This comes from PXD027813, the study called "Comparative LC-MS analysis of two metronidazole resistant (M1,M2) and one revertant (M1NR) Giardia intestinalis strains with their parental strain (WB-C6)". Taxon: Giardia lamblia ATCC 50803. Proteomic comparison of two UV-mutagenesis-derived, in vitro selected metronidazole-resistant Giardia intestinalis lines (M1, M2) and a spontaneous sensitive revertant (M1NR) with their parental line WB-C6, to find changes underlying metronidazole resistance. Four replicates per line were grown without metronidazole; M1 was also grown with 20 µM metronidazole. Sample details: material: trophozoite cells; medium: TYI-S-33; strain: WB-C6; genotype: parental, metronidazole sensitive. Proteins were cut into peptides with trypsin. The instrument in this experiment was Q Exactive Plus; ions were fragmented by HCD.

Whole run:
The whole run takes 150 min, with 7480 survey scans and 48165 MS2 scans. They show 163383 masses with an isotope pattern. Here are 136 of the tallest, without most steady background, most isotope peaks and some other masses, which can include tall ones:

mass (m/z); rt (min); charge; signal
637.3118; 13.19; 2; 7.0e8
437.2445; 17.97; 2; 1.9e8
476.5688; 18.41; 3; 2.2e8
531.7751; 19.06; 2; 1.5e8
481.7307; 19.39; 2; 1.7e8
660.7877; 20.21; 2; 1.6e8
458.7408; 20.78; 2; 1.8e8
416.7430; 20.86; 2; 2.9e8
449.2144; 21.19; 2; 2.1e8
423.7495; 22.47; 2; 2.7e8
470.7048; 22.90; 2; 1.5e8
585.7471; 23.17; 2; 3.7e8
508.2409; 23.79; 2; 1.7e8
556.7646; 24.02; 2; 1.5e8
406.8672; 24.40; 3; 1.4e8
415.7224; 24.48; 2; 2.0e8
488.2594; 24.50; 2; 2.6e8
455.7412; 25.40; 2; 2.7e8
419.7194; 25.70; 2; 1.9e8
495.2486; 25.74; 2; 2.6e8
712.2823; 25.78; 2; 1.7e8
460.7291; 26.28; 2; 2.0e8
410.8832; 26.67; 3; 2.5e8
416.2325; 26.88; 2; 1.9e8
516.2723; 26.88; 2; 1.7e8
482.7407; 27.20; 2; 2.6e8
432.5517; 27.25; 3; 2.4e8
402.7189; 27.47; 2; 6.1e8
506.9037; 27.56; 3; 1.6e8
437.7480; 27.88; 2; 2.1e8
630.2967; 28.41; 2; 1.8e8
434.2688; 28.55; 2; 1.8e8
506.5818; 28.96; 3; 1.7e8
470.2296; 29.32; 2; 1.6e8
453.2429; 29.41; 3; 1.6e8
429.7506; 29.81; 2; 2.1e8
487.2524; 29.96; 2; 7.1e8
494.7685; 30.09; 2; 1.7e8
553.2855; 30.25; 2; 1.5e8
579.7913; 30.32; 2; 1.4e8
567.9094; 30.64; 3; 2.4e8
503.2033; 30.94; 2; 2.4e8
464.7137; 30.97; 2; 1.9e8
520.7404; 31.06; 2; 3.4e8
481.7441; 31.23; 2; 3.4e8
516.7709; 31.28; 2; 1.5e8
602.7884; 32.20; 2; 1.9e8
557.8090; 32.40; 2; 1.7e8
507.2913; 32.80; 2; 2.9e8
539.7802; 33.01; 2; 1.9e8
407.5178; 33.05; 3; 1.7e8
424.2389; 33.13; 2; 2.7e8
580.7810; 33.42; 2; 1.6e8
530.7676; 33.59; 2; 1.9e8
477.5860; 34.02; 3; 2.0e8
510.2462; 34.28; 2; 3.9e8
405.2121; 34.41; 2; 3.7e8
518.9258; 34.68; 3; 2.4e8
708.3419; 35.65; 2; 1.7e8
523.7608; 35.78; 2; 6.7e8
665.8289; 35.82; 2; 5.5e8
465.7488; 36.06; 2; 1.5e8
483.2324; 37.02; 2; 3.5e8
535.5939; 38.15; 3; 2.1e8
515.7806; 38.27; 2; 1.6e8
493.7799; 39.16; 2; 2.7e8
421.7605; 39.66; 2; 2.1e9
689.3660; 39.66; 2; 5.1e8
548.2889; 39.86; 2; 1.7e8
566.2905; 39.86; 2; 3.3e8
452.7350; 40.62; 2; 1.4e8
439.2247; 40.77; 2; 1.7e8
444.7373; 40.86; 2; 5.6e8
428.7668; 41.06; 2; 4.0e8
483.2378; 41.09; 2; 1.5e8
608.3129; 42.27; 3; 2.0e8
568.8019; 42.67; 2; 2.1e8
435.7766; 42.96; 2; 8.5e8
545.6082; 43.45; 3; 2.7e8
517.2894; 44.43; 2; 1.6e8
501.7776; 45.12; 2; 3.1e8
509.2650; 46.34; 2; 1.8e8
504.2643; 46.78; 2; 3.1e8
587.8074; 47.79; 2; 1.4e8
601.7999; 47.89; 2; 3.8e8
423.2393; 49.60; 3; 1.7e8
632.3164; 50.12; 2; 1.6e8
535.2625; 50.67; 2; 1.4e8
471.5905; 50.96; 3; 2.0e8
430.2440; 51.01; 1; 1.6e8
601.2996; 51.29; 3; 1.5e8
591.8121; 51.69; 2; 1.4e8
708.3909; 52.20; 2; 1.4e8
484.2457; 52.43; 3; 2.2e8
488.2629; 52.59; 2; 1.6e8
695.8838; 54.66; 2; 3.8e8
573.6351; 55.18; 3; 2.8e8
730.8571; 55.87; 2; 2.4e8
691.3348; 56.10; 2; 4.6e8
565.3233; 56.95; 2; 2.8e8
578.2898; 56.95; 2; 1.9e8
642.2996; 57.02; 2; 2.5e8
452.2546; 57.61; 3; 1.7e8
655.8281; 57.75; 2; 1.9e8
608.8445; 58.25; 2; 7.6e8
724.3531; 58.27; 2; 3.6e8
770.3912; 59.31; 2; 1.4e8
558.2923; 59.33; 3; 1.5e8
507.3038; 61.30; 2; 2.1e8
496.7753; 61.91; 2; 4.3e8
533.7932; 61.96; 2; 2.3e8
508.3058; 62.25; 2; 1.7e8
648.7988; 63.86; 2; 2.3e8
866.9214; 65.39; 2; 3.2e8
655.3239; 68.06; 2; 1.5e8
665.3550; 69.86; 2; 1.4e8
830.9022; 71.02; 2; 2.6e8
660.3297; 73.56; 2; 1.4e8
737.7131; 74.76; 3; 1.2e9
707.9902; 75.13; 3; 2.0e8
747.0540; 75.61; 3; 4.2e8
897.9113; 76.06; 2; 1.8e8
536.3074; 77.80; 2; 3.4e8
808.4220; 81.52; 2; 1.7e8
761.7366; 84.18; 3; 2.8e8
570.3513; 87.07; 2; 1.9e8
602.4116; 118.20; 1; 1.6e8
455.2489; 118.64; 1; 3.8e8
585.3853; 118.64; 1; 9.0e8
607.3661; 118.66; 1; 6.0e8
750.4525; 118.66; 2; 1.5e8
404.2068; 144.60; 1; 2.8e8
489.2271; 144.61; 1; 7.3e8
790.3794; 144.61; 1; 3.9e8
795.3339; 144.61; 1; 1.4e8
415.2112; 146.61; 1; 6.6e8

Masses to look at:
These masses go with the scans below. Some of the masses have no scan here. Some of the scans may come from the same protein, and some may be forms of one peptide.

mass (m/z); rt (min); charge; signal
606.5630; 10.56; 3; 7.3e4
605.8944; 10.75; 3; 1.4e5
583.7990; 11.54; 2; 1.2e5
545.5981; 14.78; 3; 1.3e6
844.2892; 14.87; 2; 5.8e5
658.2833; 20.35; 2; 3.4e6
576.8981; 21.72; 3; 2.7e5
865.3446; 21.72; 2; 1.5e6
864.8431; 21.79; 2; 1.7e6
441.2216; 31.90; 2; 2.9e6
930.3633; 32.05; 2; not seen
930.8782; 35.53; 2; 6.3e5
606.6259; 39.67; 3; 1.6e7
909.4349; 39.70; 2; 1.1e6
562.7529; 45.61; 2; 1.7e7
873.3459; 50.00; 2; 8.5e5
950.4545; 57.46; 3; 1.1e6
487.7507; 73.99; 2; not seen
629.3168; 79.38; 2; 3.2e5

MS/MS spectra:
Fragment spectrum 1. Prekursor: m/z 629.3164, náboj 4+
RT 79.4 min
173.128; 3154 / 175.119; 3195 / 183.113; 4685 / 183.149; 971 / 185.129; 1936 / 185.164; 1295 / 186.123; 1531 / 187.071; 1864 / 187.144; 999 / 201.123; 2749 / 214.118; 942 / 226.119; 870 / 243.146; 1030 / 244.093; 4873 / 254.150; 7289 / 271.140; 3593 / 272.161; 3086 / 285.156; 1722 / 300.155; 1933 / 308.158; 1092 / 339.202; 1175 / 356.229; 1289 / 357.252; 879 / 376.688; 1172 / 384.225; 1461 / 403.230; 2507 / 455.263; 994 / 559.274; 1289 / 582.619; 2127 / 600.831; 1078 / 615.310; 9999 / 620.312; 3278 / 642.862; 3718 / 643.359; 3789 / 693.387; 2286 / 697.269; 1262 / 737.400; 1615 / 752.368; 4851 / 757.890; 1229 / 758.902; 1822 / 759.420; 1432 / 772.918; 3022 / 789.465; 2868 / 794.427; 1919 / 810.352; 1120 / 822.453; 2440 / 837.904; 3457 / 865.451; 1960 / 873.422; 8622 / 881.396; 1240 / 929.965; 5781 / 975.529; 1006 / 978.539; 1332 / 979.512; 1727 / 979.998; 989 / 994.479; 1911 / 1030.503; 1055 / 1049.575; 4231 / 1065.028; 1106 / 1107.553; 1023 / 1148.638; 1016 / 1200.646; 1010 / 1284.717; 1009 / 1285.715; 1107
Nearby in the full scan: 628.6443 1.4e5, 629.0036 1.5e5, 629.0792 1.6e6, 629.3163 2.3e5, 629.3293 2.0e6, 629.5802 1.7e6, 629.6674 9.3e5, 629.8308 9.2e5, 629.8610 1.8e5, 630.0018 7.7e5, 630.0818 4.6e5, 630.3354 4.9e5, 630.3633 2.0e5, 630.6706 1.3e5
Proposed peptide: none found

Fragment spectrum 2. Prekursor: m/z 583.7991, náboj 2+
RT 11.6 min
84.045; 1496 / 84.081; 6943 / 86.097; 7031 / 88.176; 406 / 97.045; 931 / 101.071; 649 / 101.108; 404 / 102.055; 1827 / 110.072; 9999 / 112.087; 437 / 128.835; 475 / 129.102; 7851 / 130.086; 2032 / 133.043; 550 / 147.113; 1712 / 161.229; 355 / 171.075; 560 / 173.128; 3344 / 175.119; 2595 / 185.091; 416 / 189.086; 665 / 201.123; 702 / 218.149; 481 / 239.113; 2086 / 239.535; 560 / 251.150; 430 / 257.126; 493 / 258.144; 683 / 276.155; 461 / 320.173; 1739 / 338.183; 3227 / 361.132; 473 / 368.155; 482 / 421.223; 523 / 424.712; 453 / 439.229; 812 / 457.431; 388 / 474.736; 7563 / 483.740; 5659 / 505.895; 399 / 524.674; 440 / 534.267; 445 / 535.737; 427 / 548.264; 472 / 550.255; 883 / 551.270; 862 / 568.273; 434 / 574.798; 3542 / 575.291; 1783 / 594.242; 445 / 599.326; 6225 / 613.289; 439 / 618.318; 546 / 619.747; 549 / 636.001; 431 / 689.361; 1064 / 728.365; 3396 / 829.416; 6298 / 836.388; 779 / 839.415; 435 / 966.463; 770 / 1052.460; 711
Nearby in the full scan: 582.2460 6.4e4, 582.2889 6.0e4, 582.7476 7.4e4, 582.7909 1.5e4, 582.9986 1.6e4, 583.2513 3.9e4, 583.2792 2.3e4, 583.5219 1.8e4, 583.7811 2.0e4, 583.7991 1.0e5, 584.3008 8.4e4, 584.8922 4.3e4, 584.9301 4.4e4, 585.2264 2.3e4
Proposed peptide: SLHTEPANAAR - 99%
Annotation:
  84.05 imm(E-H2O)
  86.10 imm(L/I)
  102.06 imm(E)
  110.07 imm(H)
  112.09 imm(R-NH3)
  173.13 a2+
  175.12 y1+
  201.12 b2+
  239.11 internal HT
  251.15 internal LH
  257.13 internal ANA
  320.17 b3-H2O+
  338.18 b3+
  368.16 internal HTE
  421.22 b4-H2O+
  439.23 b4+
  474.74 y9-H2O++
  483.74 y9++
  568.27 b5+
  574.80 prec-H2O++
  575.29 prec-NH3++
  599.33 y6+
  728.37 y7+
  829.42 y8+

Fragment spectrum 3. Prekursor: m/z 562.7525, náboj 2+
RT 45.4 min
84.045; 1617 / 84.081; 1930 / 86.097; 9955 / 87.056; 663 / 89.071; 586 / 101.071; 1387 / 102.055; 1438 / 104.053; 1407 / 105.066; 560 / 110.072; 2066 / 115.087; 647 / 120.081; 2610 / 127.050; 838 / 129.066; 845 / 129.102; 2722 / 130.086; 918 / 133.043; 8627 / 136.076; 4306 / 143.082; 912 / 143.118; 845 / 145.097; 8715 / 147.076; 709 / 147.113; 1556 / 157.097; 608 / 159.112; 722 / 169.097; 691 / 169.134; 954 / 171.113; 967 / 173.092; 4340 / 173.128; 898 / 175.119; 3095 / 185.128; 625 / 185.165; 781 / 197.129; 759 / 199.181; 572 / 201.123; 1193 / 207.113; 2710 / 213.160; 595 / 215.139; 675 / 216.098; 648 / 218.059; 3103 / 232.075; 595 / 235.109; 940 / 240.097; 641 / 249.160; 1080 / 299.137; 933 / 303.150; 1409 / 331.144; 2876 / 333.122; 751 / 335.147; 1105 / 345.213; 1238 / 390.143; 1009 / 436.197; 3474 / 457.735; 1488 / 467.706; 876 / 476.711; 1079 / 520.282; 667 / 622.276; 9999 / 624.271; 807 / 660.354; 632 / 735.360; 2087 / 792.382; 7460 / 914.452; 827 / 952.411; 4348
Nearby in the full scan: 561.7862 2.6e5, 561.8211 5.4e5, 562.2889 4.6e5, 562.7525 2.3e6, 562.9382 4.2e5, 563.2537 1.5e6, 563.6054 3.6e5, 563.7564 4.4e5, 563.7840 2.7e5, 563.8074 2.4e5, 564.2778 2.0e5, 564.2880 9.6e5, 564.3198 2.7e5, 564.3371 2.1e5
Proposed peptide: TAC[+57.0215]GIWTC[+57.0215]R - 99%
Annotation:
  86.10 imm(L/I)
  133.04 imm(C(cam))
  143.12 internal GI-CO
  145.10 a2+
  171.11 internal GI
  173.09 b2+
  175.12 y1+
  218.06 internal C[+57.0215]G
  232.08 internal AC[+57.0215]
  331.14 internal C[+57.0215]GI
  333.12 b3+
  335.15 y2+
  390.14 b4+
  436.20 y3+
  467.71 y7-H2O++
  476.71 y7++
  622.28 y4+
  735.36 y5+
  792.38 y6+
  952.41 y7+

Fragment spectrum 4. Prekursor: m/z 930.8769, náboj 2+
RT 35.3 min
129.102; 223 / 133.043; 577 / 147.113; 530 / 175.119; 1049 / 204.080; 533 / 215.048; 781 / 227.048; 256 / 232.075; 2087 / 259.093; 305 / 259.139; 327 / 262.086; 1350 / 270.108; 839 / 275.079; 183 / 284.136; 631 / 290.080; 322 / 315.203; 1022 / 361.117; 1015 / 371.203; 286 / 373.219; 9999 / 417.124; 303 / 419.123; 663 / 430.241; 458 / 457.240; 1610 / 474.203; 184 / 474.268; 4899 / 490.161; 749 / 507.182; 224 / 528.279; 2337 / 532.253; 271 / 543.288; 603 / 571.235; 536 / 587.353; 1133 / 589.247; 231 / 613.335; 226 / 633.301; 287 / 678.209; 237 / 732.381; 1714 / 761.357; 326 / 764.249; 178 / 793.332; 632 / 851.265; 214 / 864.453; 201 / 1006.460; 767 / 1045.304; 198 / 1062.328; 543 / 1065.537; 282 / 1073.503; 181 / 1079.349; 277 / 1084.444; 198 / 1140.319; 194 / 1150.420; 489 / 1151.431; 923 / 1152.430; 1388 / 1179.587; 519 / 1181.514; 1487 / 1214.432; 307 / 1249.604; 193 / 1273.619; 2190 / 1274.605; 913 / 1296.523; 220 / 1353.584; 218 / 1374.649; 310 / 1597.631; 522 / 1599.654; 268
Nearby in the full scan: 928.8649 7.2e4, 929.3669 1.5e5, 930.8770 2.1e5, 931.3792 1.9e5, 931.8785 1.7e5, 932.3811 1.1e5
Proposed peptide: TC[+57.0215]N[+0.9840]GEDPYQC[+57.0215]TGC[+57.0215]PAK isolated at M+2 - 80%; alternatively TC[+57.0215]NGEDPYQC[+57.0215]TGC[+57.0215]PAK isolated at M+3 - 5%
Annotation, assuming the first:
  129.10 y1-H2O+
  133.04 imm(C(cam))
  147.11 y1+
  262.09 b2+
  315.20 y3+
  532.25 y5+
  633.30 y6+
  678.21 b6+
  793.33 y7+
  1084.44 y9+
  1181.51 y10+
  1296.52 y11+
  1597.63 y14+

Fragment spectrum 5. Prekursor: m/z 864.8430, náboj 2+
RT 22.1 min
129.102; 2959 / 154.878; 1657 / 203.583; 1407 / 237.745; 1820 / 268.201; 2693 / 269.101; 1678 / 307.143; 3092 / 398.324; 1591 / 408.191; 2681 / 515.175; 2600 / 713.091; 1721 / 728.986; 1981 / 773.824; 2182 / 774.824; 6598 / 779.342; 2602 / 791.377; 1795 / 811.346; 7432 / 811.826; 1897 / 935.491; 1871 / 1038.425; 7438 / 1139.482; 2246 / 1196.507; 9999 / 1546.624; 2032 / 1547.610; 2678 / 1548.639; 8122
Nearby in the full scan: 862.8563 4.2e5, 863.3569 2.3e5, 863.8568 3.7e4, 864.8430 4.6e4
Proposed peptide: DSGDGTGTC[+57.0215]VNEQTC[+57.0215]K - 90%
Annotation:
  129.10 y1-H2O+
  307.14 y2+
  408.19 y3+
  515.18 b6-H2O+
  779.34 y6+
  1038.43 y8+
  1139.48 y9+
  1196.51 y10+

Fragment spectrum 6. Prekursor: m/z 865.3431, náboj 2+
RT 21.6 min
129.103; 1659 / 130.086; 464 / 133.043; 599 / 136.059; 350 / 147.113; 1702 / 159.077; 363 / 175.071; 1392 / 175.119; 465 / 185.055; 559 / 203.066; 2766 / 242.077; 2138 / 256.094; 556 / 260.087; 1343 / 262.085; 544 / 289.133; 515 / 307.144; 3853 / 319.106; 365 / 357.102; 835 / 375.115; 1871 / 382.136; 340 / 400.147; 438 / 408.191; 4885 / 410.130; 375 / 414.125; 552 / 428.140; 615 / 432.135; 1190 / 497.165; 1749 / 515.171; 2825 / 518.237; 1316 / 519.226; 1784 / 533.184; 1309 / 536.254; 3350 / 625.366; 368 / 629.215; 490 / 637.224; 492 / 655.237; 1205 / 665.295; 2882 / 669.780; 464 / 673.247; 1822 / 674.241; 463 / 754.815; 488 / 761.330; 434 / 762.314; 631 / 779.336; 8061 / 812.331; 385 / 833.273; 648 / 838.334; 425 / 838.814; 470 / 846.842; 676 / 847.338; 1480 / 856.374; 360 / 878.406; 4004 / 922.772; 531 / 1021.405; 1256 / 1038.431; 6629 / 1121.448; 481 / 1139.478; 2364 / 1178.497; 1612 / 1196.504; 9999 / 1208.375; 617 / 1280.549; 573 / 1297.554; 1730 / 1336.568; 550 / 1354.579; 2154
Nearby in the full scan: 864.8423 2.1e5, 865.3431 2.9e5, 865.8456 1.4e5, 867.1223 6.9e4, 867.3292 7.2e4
Proposed peptide: DSGDGTGTC[+57.0215]VNEQTC[+57.0215]K isolated at M+1 - 99%
Annotation:
  129.10 y1-H2O+
  130.09 y1-NH3+
  133.04 imm(C(cam))
  147.11 y1+
  159.08 internal GT
  175.07 a2+
  185.06 b2-H2O+
  203.07 b2+
  242.08 b3-H2O+
  260.09 b3+
  262.09 internal TC[+57.0215]
  289.13 y2-H2O+
  307.14 y2+
  319.11 internal GTC[+57.0215]
  357.10 b4-H2O+
  375.12 b4+
  408.19 y3+
  414.13 b5-H2O+
  432.14 b5+
  515.17 b6-H2O+
  518.24 y4-H2O+
  519.23 y4-NH3+
  533.18 b6+
  536.25 y4+
  665.30 y5+
  673.25 b8-H2O+
  754.82 y14-H2O++
  761.33 y6-H2O+
  762.31 y6-NH3+
  779.34 y6+
  833.27 b9-H2O+
  878.41 y7+
  1021.41 y8-NH3+
  1038.43 y8+
  1139.48 y9+
  1178.50 y10-H2O+
  1196.50 y10+
  1297.55 y11+
  1336.57 y12-H2O+
  1354.58 y12+

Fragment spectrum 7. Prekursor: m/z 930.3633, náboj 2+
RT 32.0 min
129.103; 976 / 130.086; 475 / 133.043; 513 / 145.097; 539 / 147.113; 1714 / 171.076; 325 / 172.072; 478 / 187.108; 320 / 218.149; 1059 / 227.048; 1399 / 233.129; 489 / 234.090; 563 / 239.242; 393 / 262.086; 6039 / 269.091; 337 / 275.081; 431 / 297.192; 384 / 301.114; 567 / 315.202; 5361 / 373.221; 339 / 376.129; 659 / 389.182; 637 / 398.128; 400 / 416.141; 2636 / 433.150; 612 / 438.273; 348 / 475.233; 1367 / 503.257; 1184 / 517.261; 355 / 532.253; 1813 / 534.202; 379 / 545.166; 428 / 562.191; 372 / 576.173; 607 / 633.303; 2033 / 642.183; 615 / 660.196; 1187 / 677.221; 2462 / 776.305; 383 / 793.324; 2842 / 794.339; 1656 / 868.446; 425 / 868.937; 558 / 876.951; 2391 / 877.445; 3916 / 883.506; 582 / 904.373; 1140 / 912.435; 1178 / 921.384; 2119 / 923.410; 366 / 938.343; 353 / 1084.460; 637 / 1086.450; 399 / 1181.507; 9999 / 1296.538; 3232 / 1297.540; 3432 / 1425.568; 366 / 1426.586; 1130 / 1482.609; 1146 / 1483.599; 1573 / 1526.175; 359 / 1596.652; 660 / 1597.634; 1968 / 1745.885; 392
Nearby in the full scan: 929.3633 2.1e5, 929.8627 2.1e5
Proposed peptide: TC[+57.0215]NGEDPYQC[+57.0215]TGC[+57.0215]PAK isolated at M+2 - 99%
Annotation:
  129.10 y1-H2O+
  130.09 y1-NH3+
  133.04 imm(C(cam))
  147.11 y1+
  172.07 internal NG
  218.15 y2+
  234.09 a2+
  262.09 b2+
  275.08 internal C[+57.0215]N
  297.19 y3-H2O+
  301.11 internal NGE
  315.20 y3+
  376.13 b3+
  389.18 internal PYQ
  416.14 internal NGED
  433.15 b4+
  475.23 y4+
  532.25 y5+
  545.17 b5-NH3+
  562.19 b5+
  633.30 y6+
  660.20 b6-NH3+
  677.22 b6+
  776.31 y7-NH3+
  793.32 y7+
  904.37 y8-NH3+
  921.38 y8+
  1084.46 y9+
  1181.51 y10+
  1296.54 y11+
  1297.54 y11+ 13C
  1425.57 y12+
  1482.61 y13+
  1596.65 y14+

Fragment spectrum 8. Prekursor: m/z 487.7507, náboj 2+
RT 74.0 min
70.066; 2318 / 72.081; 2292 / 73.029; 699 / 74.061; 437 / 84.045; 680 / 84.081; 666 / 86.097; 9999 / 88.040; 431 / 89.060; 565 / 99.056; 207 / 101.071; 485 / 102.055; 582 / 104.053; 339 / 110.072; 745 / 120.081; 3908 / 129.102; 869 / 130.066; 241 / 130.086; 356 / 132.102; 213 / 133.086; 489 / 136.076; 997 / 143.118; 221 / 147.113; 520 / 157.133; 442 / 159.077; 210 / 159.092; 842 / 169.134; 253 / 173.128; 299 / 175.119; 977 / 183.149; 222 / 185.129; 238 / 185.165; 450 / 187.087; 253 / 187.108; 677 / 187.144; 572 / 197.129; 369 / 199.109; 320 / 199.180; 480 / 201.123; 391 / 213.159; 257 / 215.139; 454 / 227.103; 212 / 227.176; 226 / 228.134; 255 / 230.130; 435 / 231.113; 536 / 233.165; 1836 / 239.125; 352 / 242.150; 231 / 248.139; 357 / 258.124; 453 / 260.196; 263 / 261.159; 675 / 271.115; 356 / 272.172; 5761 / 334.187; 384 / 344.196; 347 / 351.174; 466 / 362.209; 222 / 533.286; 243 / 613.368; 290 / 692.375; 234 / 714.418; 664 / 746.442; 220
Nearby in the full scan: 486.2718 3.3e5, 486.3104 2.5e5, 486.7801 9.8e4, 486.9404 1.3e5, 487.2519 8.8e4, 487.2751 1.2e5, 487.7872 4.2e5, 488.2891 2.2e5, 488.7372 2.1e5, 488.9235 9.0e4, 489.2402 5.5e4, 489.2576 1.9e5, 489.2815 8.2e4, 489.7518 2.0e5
Proposed peptide: unidentified

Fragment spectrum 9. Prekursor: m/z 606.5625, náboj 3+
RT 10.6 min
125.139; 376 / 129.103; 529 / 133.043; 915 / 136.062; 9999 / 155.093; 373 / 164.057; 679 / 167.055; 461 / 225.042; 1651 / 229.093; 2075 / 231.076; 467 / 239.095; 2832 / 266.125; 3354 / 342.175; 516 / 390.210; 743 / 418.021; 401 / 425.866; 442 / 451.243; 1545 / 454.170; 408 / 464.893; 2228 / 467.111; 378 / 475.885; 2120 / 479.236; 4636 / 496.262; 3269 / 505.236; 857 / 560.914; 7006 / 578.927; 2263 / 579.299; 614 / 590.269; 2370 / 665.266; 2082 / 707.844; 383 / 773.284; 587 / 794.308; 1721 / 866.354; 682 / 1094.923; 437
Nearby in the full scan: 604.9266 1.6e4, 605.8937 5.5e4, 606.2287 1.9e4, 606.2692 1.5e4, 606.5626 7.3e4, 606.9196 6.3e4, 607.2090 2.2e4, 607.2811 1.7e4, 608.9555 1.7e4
Proposed peptide: KC[+57.0215]NDDGTC[+57.0215]AEC[+57.0215]DNTR isolated at M+2 - 90%
Annotation:
  133.04 imm(C(cam))
  390.21 y3+
  505.24 y4+
  665.27 y5+
  773.28 b7-H2O+
  794.31 y6+

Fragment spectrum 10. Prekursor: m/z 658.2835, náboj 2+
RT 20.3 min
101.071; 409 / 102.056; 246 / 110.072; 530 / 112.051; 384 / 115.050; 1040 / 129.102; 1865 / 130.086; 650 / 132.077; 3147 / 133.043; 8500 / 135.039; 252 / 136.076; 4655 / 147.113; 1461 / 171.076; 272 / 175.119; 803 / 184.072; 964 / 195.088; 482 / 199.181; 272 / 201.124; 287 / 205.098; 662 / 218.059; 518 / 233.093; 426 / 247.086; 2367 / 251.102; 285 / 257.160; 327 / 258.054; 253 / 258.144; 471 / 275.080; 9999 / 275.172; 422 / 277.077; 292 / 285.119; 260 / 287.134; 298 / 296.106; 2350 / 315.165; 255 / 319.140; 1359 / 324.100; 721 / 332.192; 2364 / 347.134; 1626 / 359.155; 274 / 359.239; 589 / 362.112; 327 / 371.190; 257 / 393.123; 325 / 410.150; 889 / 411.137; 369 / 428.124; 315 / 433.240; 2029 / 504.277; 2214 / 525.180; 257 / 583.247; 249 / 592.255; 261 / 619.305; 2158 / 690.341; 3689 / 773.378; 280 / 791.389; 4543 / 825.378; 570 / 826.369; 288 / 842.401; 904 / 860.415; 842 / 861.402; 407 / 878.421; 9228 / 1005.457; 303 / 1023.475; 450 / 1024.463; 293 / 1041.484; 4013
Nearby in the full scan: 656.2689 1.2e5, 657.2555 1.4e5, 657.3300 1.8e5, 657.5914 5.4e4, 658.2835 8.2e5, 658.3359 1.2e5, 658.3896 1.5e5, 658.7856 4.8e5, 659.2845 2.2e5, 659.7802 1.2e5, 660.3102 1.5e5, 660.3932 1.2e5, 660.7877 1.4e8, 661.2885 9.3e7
Proposed peptide: GGC[+57.0215]YSTADATGQK - 99%
Annotation:
  101.07 imm(Q)
  115.05 b2+
  129.10 y1-H2O+
  130.09 y1-NH3+
  133.04 imm(C(cam))
  136.08 imm(Y)
  147.11 y1+
  218.06 internal GC[+57.0215]
  233.09 internal YS-H2O
  247.09 a3+
  251.10 internal YS
  257.16 y2-H2O+
  258.14 y2-NH3+
  275.08 b3+
  275.17 y2+
  287.13 internal TGQ
  296.11 internal C[+57.0215]Y-CO
  315.17 y3-NH3+
  324.10 internal C[+57.0215]Y
  332.19 y3+
  359.16 internal TADA
  393.12 internal C[+57.0215]YS-H2O
  411.14 internal C[+57.0215]YS
  433.24 y4+
  504.28 y5+
  525.18 b5+
  592.26 y11-H2O++
  619.31 y6+
  690.34 y7+
  773.38 y8-H2O+
  791.39 y8+
  860.42 y9-H2O+
  861.40 y9-NH3+
  878.42 y9+
  1023.48 y10-H2O+
  1024.46 y10-NH3+
  1041.48 y10+

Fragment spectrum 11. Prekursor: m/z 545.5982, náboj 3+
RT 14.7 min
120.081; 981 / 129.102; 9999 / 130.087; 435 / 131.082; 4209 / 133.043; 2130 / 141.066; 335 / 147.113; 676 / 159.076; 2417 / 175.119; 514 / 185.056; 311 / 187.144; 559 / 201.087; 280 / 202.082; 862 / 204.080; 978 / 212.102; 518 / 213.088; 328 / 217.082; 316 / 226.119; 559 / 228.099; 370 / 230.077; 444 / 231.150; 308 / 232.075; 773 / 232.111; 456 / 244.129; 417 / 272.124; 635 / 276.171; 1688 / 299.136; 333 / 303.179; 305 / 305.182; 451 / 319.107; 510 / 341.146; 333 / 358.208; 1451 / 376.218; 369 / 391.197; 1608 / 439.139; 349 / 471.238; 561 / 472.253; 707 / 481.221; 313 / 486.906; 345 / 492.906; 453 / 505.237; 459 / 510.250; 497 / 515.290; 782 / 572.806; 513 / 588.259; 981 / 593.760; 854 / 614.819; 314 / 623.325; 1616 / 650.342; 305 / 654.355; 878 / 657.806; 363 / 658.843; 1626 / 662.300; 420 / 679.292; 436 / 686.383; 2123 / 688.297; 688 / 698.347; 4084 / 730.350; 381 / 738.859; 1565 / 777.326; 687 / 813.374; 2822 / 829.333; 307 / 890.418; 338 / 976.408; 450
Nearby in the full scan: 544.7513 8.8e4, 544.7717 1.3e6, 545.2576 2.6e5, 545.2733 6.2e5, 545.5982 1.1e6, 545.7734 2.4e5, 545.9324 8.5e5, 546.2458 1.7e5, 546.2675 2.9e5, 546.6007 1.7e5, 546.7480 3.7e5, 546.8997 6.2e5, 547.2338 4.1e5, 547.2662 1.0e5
Proposed peptide: SAC[+57.0215]ATDTNKPNVAGTK - 99%
Annotation:
  129.10 y1-H2O+
  130.09 y1-NH3+
  131.08 a2+
  133.04 imm(C(cam))
  141.07 b2-H2O+
  147.11 y1+
  159.08 b2+
  305.18 y3+
  319.11 b3+
  358.21 y4-H2O+
  376.22 y4+
  492.91 y14+++
  515.29 y10++
  572.81 y11++
  623.33 y12++
  658.84 y13++
  686.38 y7+
  730.35 y14-NH3++
  738.86 y14++

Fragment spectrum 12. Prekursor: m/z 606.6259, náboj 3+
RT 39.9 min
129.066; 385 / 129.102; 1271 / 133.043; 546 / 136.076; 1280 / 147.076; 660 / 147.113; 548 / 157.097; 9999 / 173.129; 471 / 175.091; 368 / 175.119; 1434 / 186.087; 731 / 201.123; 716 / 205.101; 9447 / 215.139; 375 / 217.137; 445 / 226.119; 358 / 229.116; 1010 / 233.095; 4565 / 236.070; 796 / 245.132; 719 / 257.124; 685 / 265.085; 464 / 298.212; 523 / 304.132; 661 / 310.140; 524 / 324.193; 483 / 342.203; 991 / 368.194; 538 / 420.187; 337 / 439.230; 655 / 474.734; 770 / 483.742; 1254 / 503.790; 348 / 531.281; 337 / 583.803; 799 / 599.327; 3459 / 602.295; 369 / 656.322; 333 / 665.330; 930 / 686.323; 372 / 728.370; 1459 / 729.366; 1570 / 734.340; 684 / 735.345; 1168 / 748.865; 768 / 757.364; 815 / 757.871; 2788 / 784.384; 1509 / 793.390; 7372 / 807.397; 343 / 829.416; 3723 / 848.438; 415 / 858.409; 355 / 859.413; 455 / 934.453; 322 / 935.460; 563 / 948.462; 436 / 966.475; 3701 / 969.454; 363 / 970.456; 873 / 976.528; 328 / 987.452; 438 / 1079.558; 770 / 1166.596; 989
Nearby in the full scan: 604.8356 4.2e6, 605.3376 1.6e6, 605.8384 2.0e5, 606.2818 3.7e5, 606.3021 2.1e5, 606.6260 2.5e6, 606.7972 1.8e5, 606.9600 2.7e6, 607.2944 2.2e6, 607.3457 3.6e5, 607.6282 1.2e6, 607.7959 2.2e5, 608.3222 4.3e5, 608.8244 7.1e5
Against scan 2, this peptide measures about 651.27 Da heavier. Recurring here: that scan's y1+, y6+, y7+, y8+ and y9++.
Proposed peptide: TMAGGAYSLHTEPANAAR - 99%
Annotation:
  129.07 internal AG
  136.08 imm(Y)
  173.13 internal SL-CO
  175.12 y1+
  186.09 internal AN
  201.12 internal SL
  205.10 a2+
  233.10 b2+
  257.12 internal ANA
  304.13 b3+
  439.23 internal SLHT
  474.73 y9-H2O++
  483.74 y9++
  531.28 y10-H2O++
  583.80 y11++
  599.33 y6+
  656.32 y12-H2O++
  665.33 y12++
  728.37 y7+
  729.37 y14++
  748.87 y15-H2O++
  757.87 y15++
  784.38 y16-H2O++
  793.39 y16++
  829.42 y8+
  948.46 y9-H2O+
  966.48 y9+
  1079.56 y10+
  1166.60 y11+

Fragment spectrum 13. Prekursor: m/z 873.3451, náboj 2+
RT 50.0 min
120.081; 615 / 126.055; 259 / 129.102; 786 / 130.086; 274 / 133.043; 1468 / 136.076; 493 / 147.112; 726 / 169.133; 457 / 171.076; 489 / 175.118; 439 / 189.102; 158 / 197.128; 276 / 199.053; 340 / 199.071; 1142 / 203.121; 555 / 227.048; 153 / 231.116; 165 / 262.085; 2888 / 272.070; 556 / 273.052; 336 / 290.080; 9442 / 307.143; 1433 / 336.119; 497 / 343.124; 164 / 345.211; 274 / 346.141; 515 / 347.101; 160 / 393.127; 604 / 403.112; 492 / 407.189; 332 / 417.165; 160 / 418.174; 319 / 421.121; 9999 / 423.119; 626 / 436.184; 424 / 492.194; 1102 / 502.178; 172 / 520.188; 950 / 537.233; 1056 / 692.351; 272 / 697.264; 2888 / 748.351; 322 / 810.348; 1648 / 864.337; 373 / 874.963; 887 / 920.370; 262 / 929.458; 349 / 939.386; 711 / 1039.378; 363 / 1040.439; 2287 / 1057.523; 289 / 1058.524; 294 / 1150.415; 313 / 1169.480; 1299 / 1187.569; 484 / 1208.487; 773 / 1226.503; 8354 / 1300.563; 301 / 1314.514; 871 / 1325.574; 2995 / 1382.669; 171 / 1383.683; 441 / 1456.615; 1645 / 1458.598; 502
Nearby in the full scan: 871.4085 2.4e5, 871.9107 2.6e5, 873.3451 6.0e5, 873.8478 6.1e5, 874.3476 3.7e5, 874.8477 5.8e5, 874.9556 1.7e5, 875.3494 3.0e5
Proposed peptide: C[+57.0215]EMVGETEIC[+57.0215]TEC[+57.0215]K - 99%
Annotation:
  129.10 y1-H2O+
  130.09 y1-NH3+
  133.04 a1+
  147.11 y1+
  203.12 internal MV-CO
  231.12 internal MV
  262.09 a2+
  272.07 b2-H2O+
  290.08 b2+
  307.14 y2+
  393.13 a3+
  403.11 b3-H2O+
  418.17 y3-H2O+
  421.12 b3+
  436.18 y3+
  492.19 a4+
  502.18 b4-H2O+
  520.19 b4+
  537.23 y4+
  697.26 y5+
  810.35 y6+
  864.34 prec-H2O++
  939.39 y7+
  1040.44 y8+
  1169.48 y9+
  1208.49 y10-H2O+
  1226.50 y10+
  1325.57 y11+
  1456.62 y12+

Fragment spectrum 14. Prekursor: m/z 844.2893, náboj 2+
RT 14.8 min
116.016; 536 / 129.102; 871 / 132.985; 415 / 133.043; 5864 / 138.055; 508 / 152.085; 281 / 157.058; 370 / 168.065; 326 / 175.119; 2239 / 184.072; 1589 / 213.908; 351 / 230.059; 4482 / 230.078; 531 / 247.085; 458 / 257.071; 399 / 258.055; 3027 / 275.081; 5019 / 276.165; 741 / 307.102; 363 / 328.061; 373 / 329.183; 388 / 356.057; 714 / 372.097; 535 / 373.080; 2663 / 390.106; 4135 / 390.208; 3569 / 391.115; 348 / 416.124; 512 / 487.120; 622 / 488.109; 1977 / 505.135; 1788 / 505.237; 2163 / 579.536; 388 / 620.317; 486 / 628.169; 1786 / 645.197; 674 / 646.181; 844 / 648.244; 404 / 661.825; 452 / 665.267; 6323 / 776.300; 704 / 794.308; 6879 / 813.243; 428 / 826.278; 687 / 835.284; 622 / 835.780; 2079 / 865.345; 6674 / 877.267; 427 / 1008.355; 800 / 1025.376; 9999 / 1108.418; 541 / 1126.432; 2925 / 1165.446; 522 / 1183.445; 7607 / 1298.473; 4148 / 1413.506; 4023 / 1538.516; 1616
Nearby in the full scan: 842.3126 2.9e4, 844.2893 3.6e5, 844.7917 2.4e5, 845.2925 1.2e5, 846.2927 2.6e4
Proposed peptide: C[+57.0215]NDDGTC[+57.0215]AEC[+57.0215]DNTR - 99%
Annotation:
  133.04 a1+
  175.12 y1+
  230.08 internal ND
  247.09 a2+
  257.07 b2-H2O+
  258.06 b2-NH3+
  275.08 b2+
  276.17 y2+
  372.10 b3-H2O+
  373.08 b3-NH3+
  390.11 b3+
  390.21 y3+
  487.12 b4-H2O+
  488.11 b4-NH3+
  505.14 b4+
  505.24 y4+
  645.20 b6-H2O+
  646.18 b6-NH3+
  648.24 y5-NH3+
  665.27 y5+
  776.30 y6-H2O+
  794.31 y6+
  835.28 prec-H2O++
  835.78 prec-NH3++
  865.35 y7+
  1008.36 y8-NH3+
  1025.38 y8+
  1108.42 y9-H2O+
  1126.43 y9+
  1183.45 y10+
  1298.47 y11+
  1413.51 y12+

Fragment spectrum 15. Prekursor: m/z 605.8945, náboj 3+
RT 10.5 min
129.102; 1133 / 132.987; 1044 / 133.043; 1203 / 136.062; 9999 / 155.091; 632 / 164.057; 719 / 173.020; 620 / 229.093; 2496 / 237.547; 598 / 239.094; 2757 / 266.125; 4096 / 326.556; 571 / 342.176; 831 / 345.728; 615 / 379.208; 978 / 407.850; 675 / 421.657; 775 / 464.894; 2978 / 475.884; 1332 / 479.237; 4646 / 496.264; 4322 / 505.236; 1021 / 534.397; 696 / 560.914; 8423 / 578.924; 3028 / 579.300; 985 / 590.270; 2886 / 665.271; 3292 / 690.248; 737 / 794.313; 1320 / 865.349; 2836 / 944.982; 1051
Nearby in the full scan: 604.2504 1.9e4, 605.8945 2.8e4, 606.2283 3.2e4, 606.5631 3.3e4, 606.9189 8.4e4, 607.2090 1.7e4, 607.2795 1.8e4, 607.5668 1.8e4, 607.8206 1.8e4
Against scan 14, this peptide measures about 128.10 Da heavier. Recurring here: scan 14's y4+, y5+, y6+ and y7+.
Proposed peptide: KC[+57.0215]NDDGTC[+57.0215]AEC[+57.0215]DNTR - 90%
Annotation:
  133.04 imm(C(cam))
  505.24 y4+
  665.27 y5+
  690.25 b6+
  794.31 y6+
  865.35 y7+

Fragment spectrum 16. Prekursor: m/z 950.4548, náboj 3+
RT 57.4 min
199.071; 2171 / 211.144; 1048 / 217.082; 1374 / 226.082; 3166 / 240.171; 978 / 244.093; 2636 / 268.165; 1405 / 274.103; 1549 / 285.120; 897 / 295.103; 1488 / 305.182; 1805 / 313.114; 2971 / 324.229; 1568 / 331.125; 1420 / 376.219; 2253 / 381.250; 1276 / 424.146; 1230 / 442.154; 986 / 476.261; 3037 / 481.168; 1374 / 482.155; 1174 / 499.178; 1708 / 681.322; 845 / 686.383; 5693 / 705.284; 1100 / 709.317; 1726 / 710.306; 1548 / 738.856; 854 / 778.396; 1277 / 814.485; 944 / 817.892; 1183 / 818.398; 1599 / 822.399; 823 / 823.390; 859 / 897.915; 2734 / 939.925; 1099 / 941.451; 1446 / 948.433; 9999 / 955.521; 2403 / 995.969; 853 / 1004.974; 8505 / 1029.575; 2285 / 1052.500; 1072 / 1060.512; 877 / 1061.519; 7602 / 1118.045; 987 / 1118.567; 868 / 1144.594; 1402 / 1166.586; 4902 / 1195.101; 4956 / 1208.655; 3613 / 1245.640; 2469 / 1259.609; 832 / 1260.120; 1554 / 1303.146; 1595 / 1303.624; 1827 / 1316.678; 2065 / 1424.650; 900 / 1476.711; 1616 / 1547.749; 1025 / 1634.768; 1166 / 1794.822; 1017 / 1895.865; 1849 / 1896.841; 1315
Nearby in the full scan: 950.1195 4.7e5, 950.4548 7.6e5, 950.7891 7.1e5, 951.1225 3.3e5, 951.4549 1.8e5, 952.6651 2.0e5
Proposed peptide: ENSEGPILITC[+57.0215]SAC[+57.0215]ATDTNKPNVAGTK isolated at M+1 - 99%
Annotation:
  199.07 internal SE-H2O
  211.14 internal PI
  217.08 internal SE
  226.08 b2-H2O+
  244.09 b2+
  268.17 internal GPI
  274.10 internal SEG
  305.18 y3+
  313.11 b3-H2O+
  324.23 internal PIL
  331.13 b3+
  376.22 y4+
  381.25 internal GPIL
  442.15 b4-H2O+
  499.18 b5-H2O+
  686.38 y7+
  709.32 b7-H2O+
  710.31 b7-NH3+
  738.86 y14++
  814.49 y8+
  817.89 y16++
  818.40 y16++ 13C
  822.40 b8-H2O+
  823.39 b8-NH3+
  897.92 y17++
  939.93 y18-NH3++
  948.43 y18++
  995.97 y19-H2O++
  1004.97 y19++
  1029.58 y10+
  1052.50 y20-H2O++
  1061.52 y20++
  1118.05 y21++
  1144.59 y11+
  1166.59 y22++
  1195.10 y23++
  1245.64 y12+
  1259.61 y24++
  1260.12 y24++ 13C
  1303.15 y25++
  1316.68 y13+
  1476.71 y14+
  1547.75 y15+
  1634.77 y16+
  1794.82 y17+
  1895.87 y18+

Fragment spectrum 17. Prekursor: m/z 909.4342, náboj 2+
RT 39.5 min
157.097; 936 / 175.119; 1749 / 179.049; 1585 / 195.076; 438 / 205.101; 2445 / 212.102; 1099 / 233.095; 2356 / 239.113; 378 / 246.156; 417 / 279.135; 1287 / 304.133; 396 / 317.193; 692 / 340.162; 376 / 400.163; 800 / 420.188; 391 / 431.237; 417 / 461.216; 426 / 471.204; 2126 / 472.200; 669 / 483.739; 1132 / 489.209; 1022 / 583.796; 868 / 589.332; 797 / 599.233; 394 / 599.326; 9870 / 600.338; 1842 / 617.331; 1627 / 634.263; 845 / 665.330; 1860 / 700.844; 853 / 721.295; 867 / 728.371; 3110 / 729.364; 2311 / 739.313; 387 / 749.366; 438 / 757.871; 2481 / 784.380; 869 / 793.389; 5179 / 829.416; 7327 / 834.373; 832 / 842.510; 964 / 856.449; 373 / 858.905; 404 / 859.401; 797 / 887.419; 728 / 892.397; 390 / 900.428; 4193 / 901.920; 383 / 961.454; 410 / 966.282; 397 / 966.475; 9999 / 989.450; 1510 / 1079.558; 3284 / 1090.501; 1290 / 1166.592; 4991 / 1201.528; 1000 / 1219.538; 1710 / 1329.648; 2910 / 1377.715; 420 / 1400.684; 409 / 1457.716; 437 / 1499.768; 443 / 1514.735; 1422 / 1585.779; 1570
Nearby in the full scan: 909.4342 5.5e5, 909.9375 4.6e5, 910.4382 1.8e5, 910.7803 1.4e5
Same neutral mass as scan 12, in a different charge state and at about the same time. Recurring here: that scan's y9++, y10+, y11+, y11++, y12++, y14++, y15++ and y16++.
Proposed peptide: TMAGGAYSLHTEPANAAR - 99%
Annotation:
  175.12 y1+
  205.10 a2+
  233.10 b2+
  239.11 internal HT
  246.16 y2+
  304.13 b3+
  317.19 y3+
  400.16 b5-H2O+
  431.24 y4+
  461.22 a6+
  471.20 b6-H2O+
  483.74 y9++
  489.21 b6+
  583.80 y11++
  599.33 y6+
  634.26 b7-H2O+
  665.33 y12++
  700.84 y13++
  721.30 b8-H2O+
  728.37 y7+
  729.36 y14++
  739.31 b8+
  749.37 y15-NH3++
  757.87 y15++
  784.38 y16-H2O++
  793.39 y16++
  829.42 y8+
  834.37 b9-H2O+
  858.91 y17++
  859.40 y17++ 13C
  900.43 prec-H2O++
  961.45 a10+
  966.48 y9+
  989.45 b10+
  1079.56 y10+
  1090.50 b11+
  1166.59 y11+
  1201.53 b12-H2O+
  1219.54 b12+
  1329.65 y12+
  1400.68 y13+
  1457.72 y14+
  1514.74 y15+
  1585.78 y16+

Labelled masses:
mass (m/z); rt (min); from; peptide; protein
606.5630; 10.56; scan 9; KC[+57.0215]NDDGTC[+57.0215]AEC[+57.0215]DNTR isolated at M+2; VSP (A8B5B4)
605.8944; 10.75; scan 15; KC[+57.0215]NDDGTC[+57.0215]AEC[+57.0215]DNTR; VSP (A8B5B4)
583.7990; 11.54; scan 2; SLHTEPANAAR; Ribosomal protein L37a (A8BN26)
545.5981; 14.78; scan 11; SAC[+57.0215]ATDTNKPNVAGTK; VSP (A8B5B4)
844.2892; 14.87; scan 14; C[+57.0215]NDDGTC[+57.0215]AEC[+57.0215]DNTR; VSP (A8B5B4)
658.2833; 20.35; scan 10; GGC[+57.0215]YSTADATGQK; VSP (A8B5B4)
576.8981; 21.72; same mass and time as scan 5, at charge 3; DSGDGTGTC[+57.0215]VNEQTC[+57.0215]K; VSP (A8B5B4)
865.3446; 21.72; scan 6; DSGDGTGTC[+57.0215]VNEQTC[+57.0215]K isolated at M+1; VSP (A8B5B4)
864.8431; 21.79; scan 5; DSGDGTGTC[+57.0215]VNEQTC[+57.0215]K; VSP (A8B5B4)
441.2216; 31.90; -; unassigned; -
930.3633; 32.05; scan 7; TC[+57.0215]NGEDPYQC[+57.0215]TGC[+57.0215]PAK isolated at M+2; VSP (A8B5B4)
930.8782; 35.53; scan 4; TC[+57.0215]N[+0.9840]GEDPYQC[+57.0215]TGC[+57.0215]PAK isolated at M+2 (uncertain); VSP (A8B5B4)
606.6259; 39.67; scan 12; TMAGGAYSLHTEPANAAR; Ribosomal protein L37a (A8BN26)
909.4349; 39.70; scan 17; TMAGGAYSLHTEPANAAR; Ribosomal protein L37a (A8BN26)
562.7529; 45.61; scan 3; TAC[+57.0215]GIWTC[+57.0215]R; Ribosomal protein L37a (A8BN26)
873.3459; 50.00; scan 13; C[+57.0215]EMVGETEIC[+57.0215]TEC[+57.0215]K; VSP (A8B5B4)
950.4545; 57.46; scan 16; ENSEGPILITC[+57.0215]SAC[+57.0215]ATDTNKPNVAGTK isolated at M+1; VSP (A8B5B4)
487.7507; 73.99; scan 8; unassigned; -
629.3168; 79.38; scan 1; unassigned; -

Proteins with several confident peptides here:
- Scans 2, 3, 12 and 17: 3 peptides of Ribosomal protein L37a (GL50803_005517, A8BN26). These scans cover residues 50-58 and 63-80 of its 94 residues.
- Scans 4, 5, 6, 7, 9, 10, 11, 13, 14, 15 and 16: 8 peptides of VSP (GL50803_00103992, A8B5B4). These scans cover residues 28-41, 92-104, 223-238, 276-302, 313-327 and 362-377 of its 627 residues.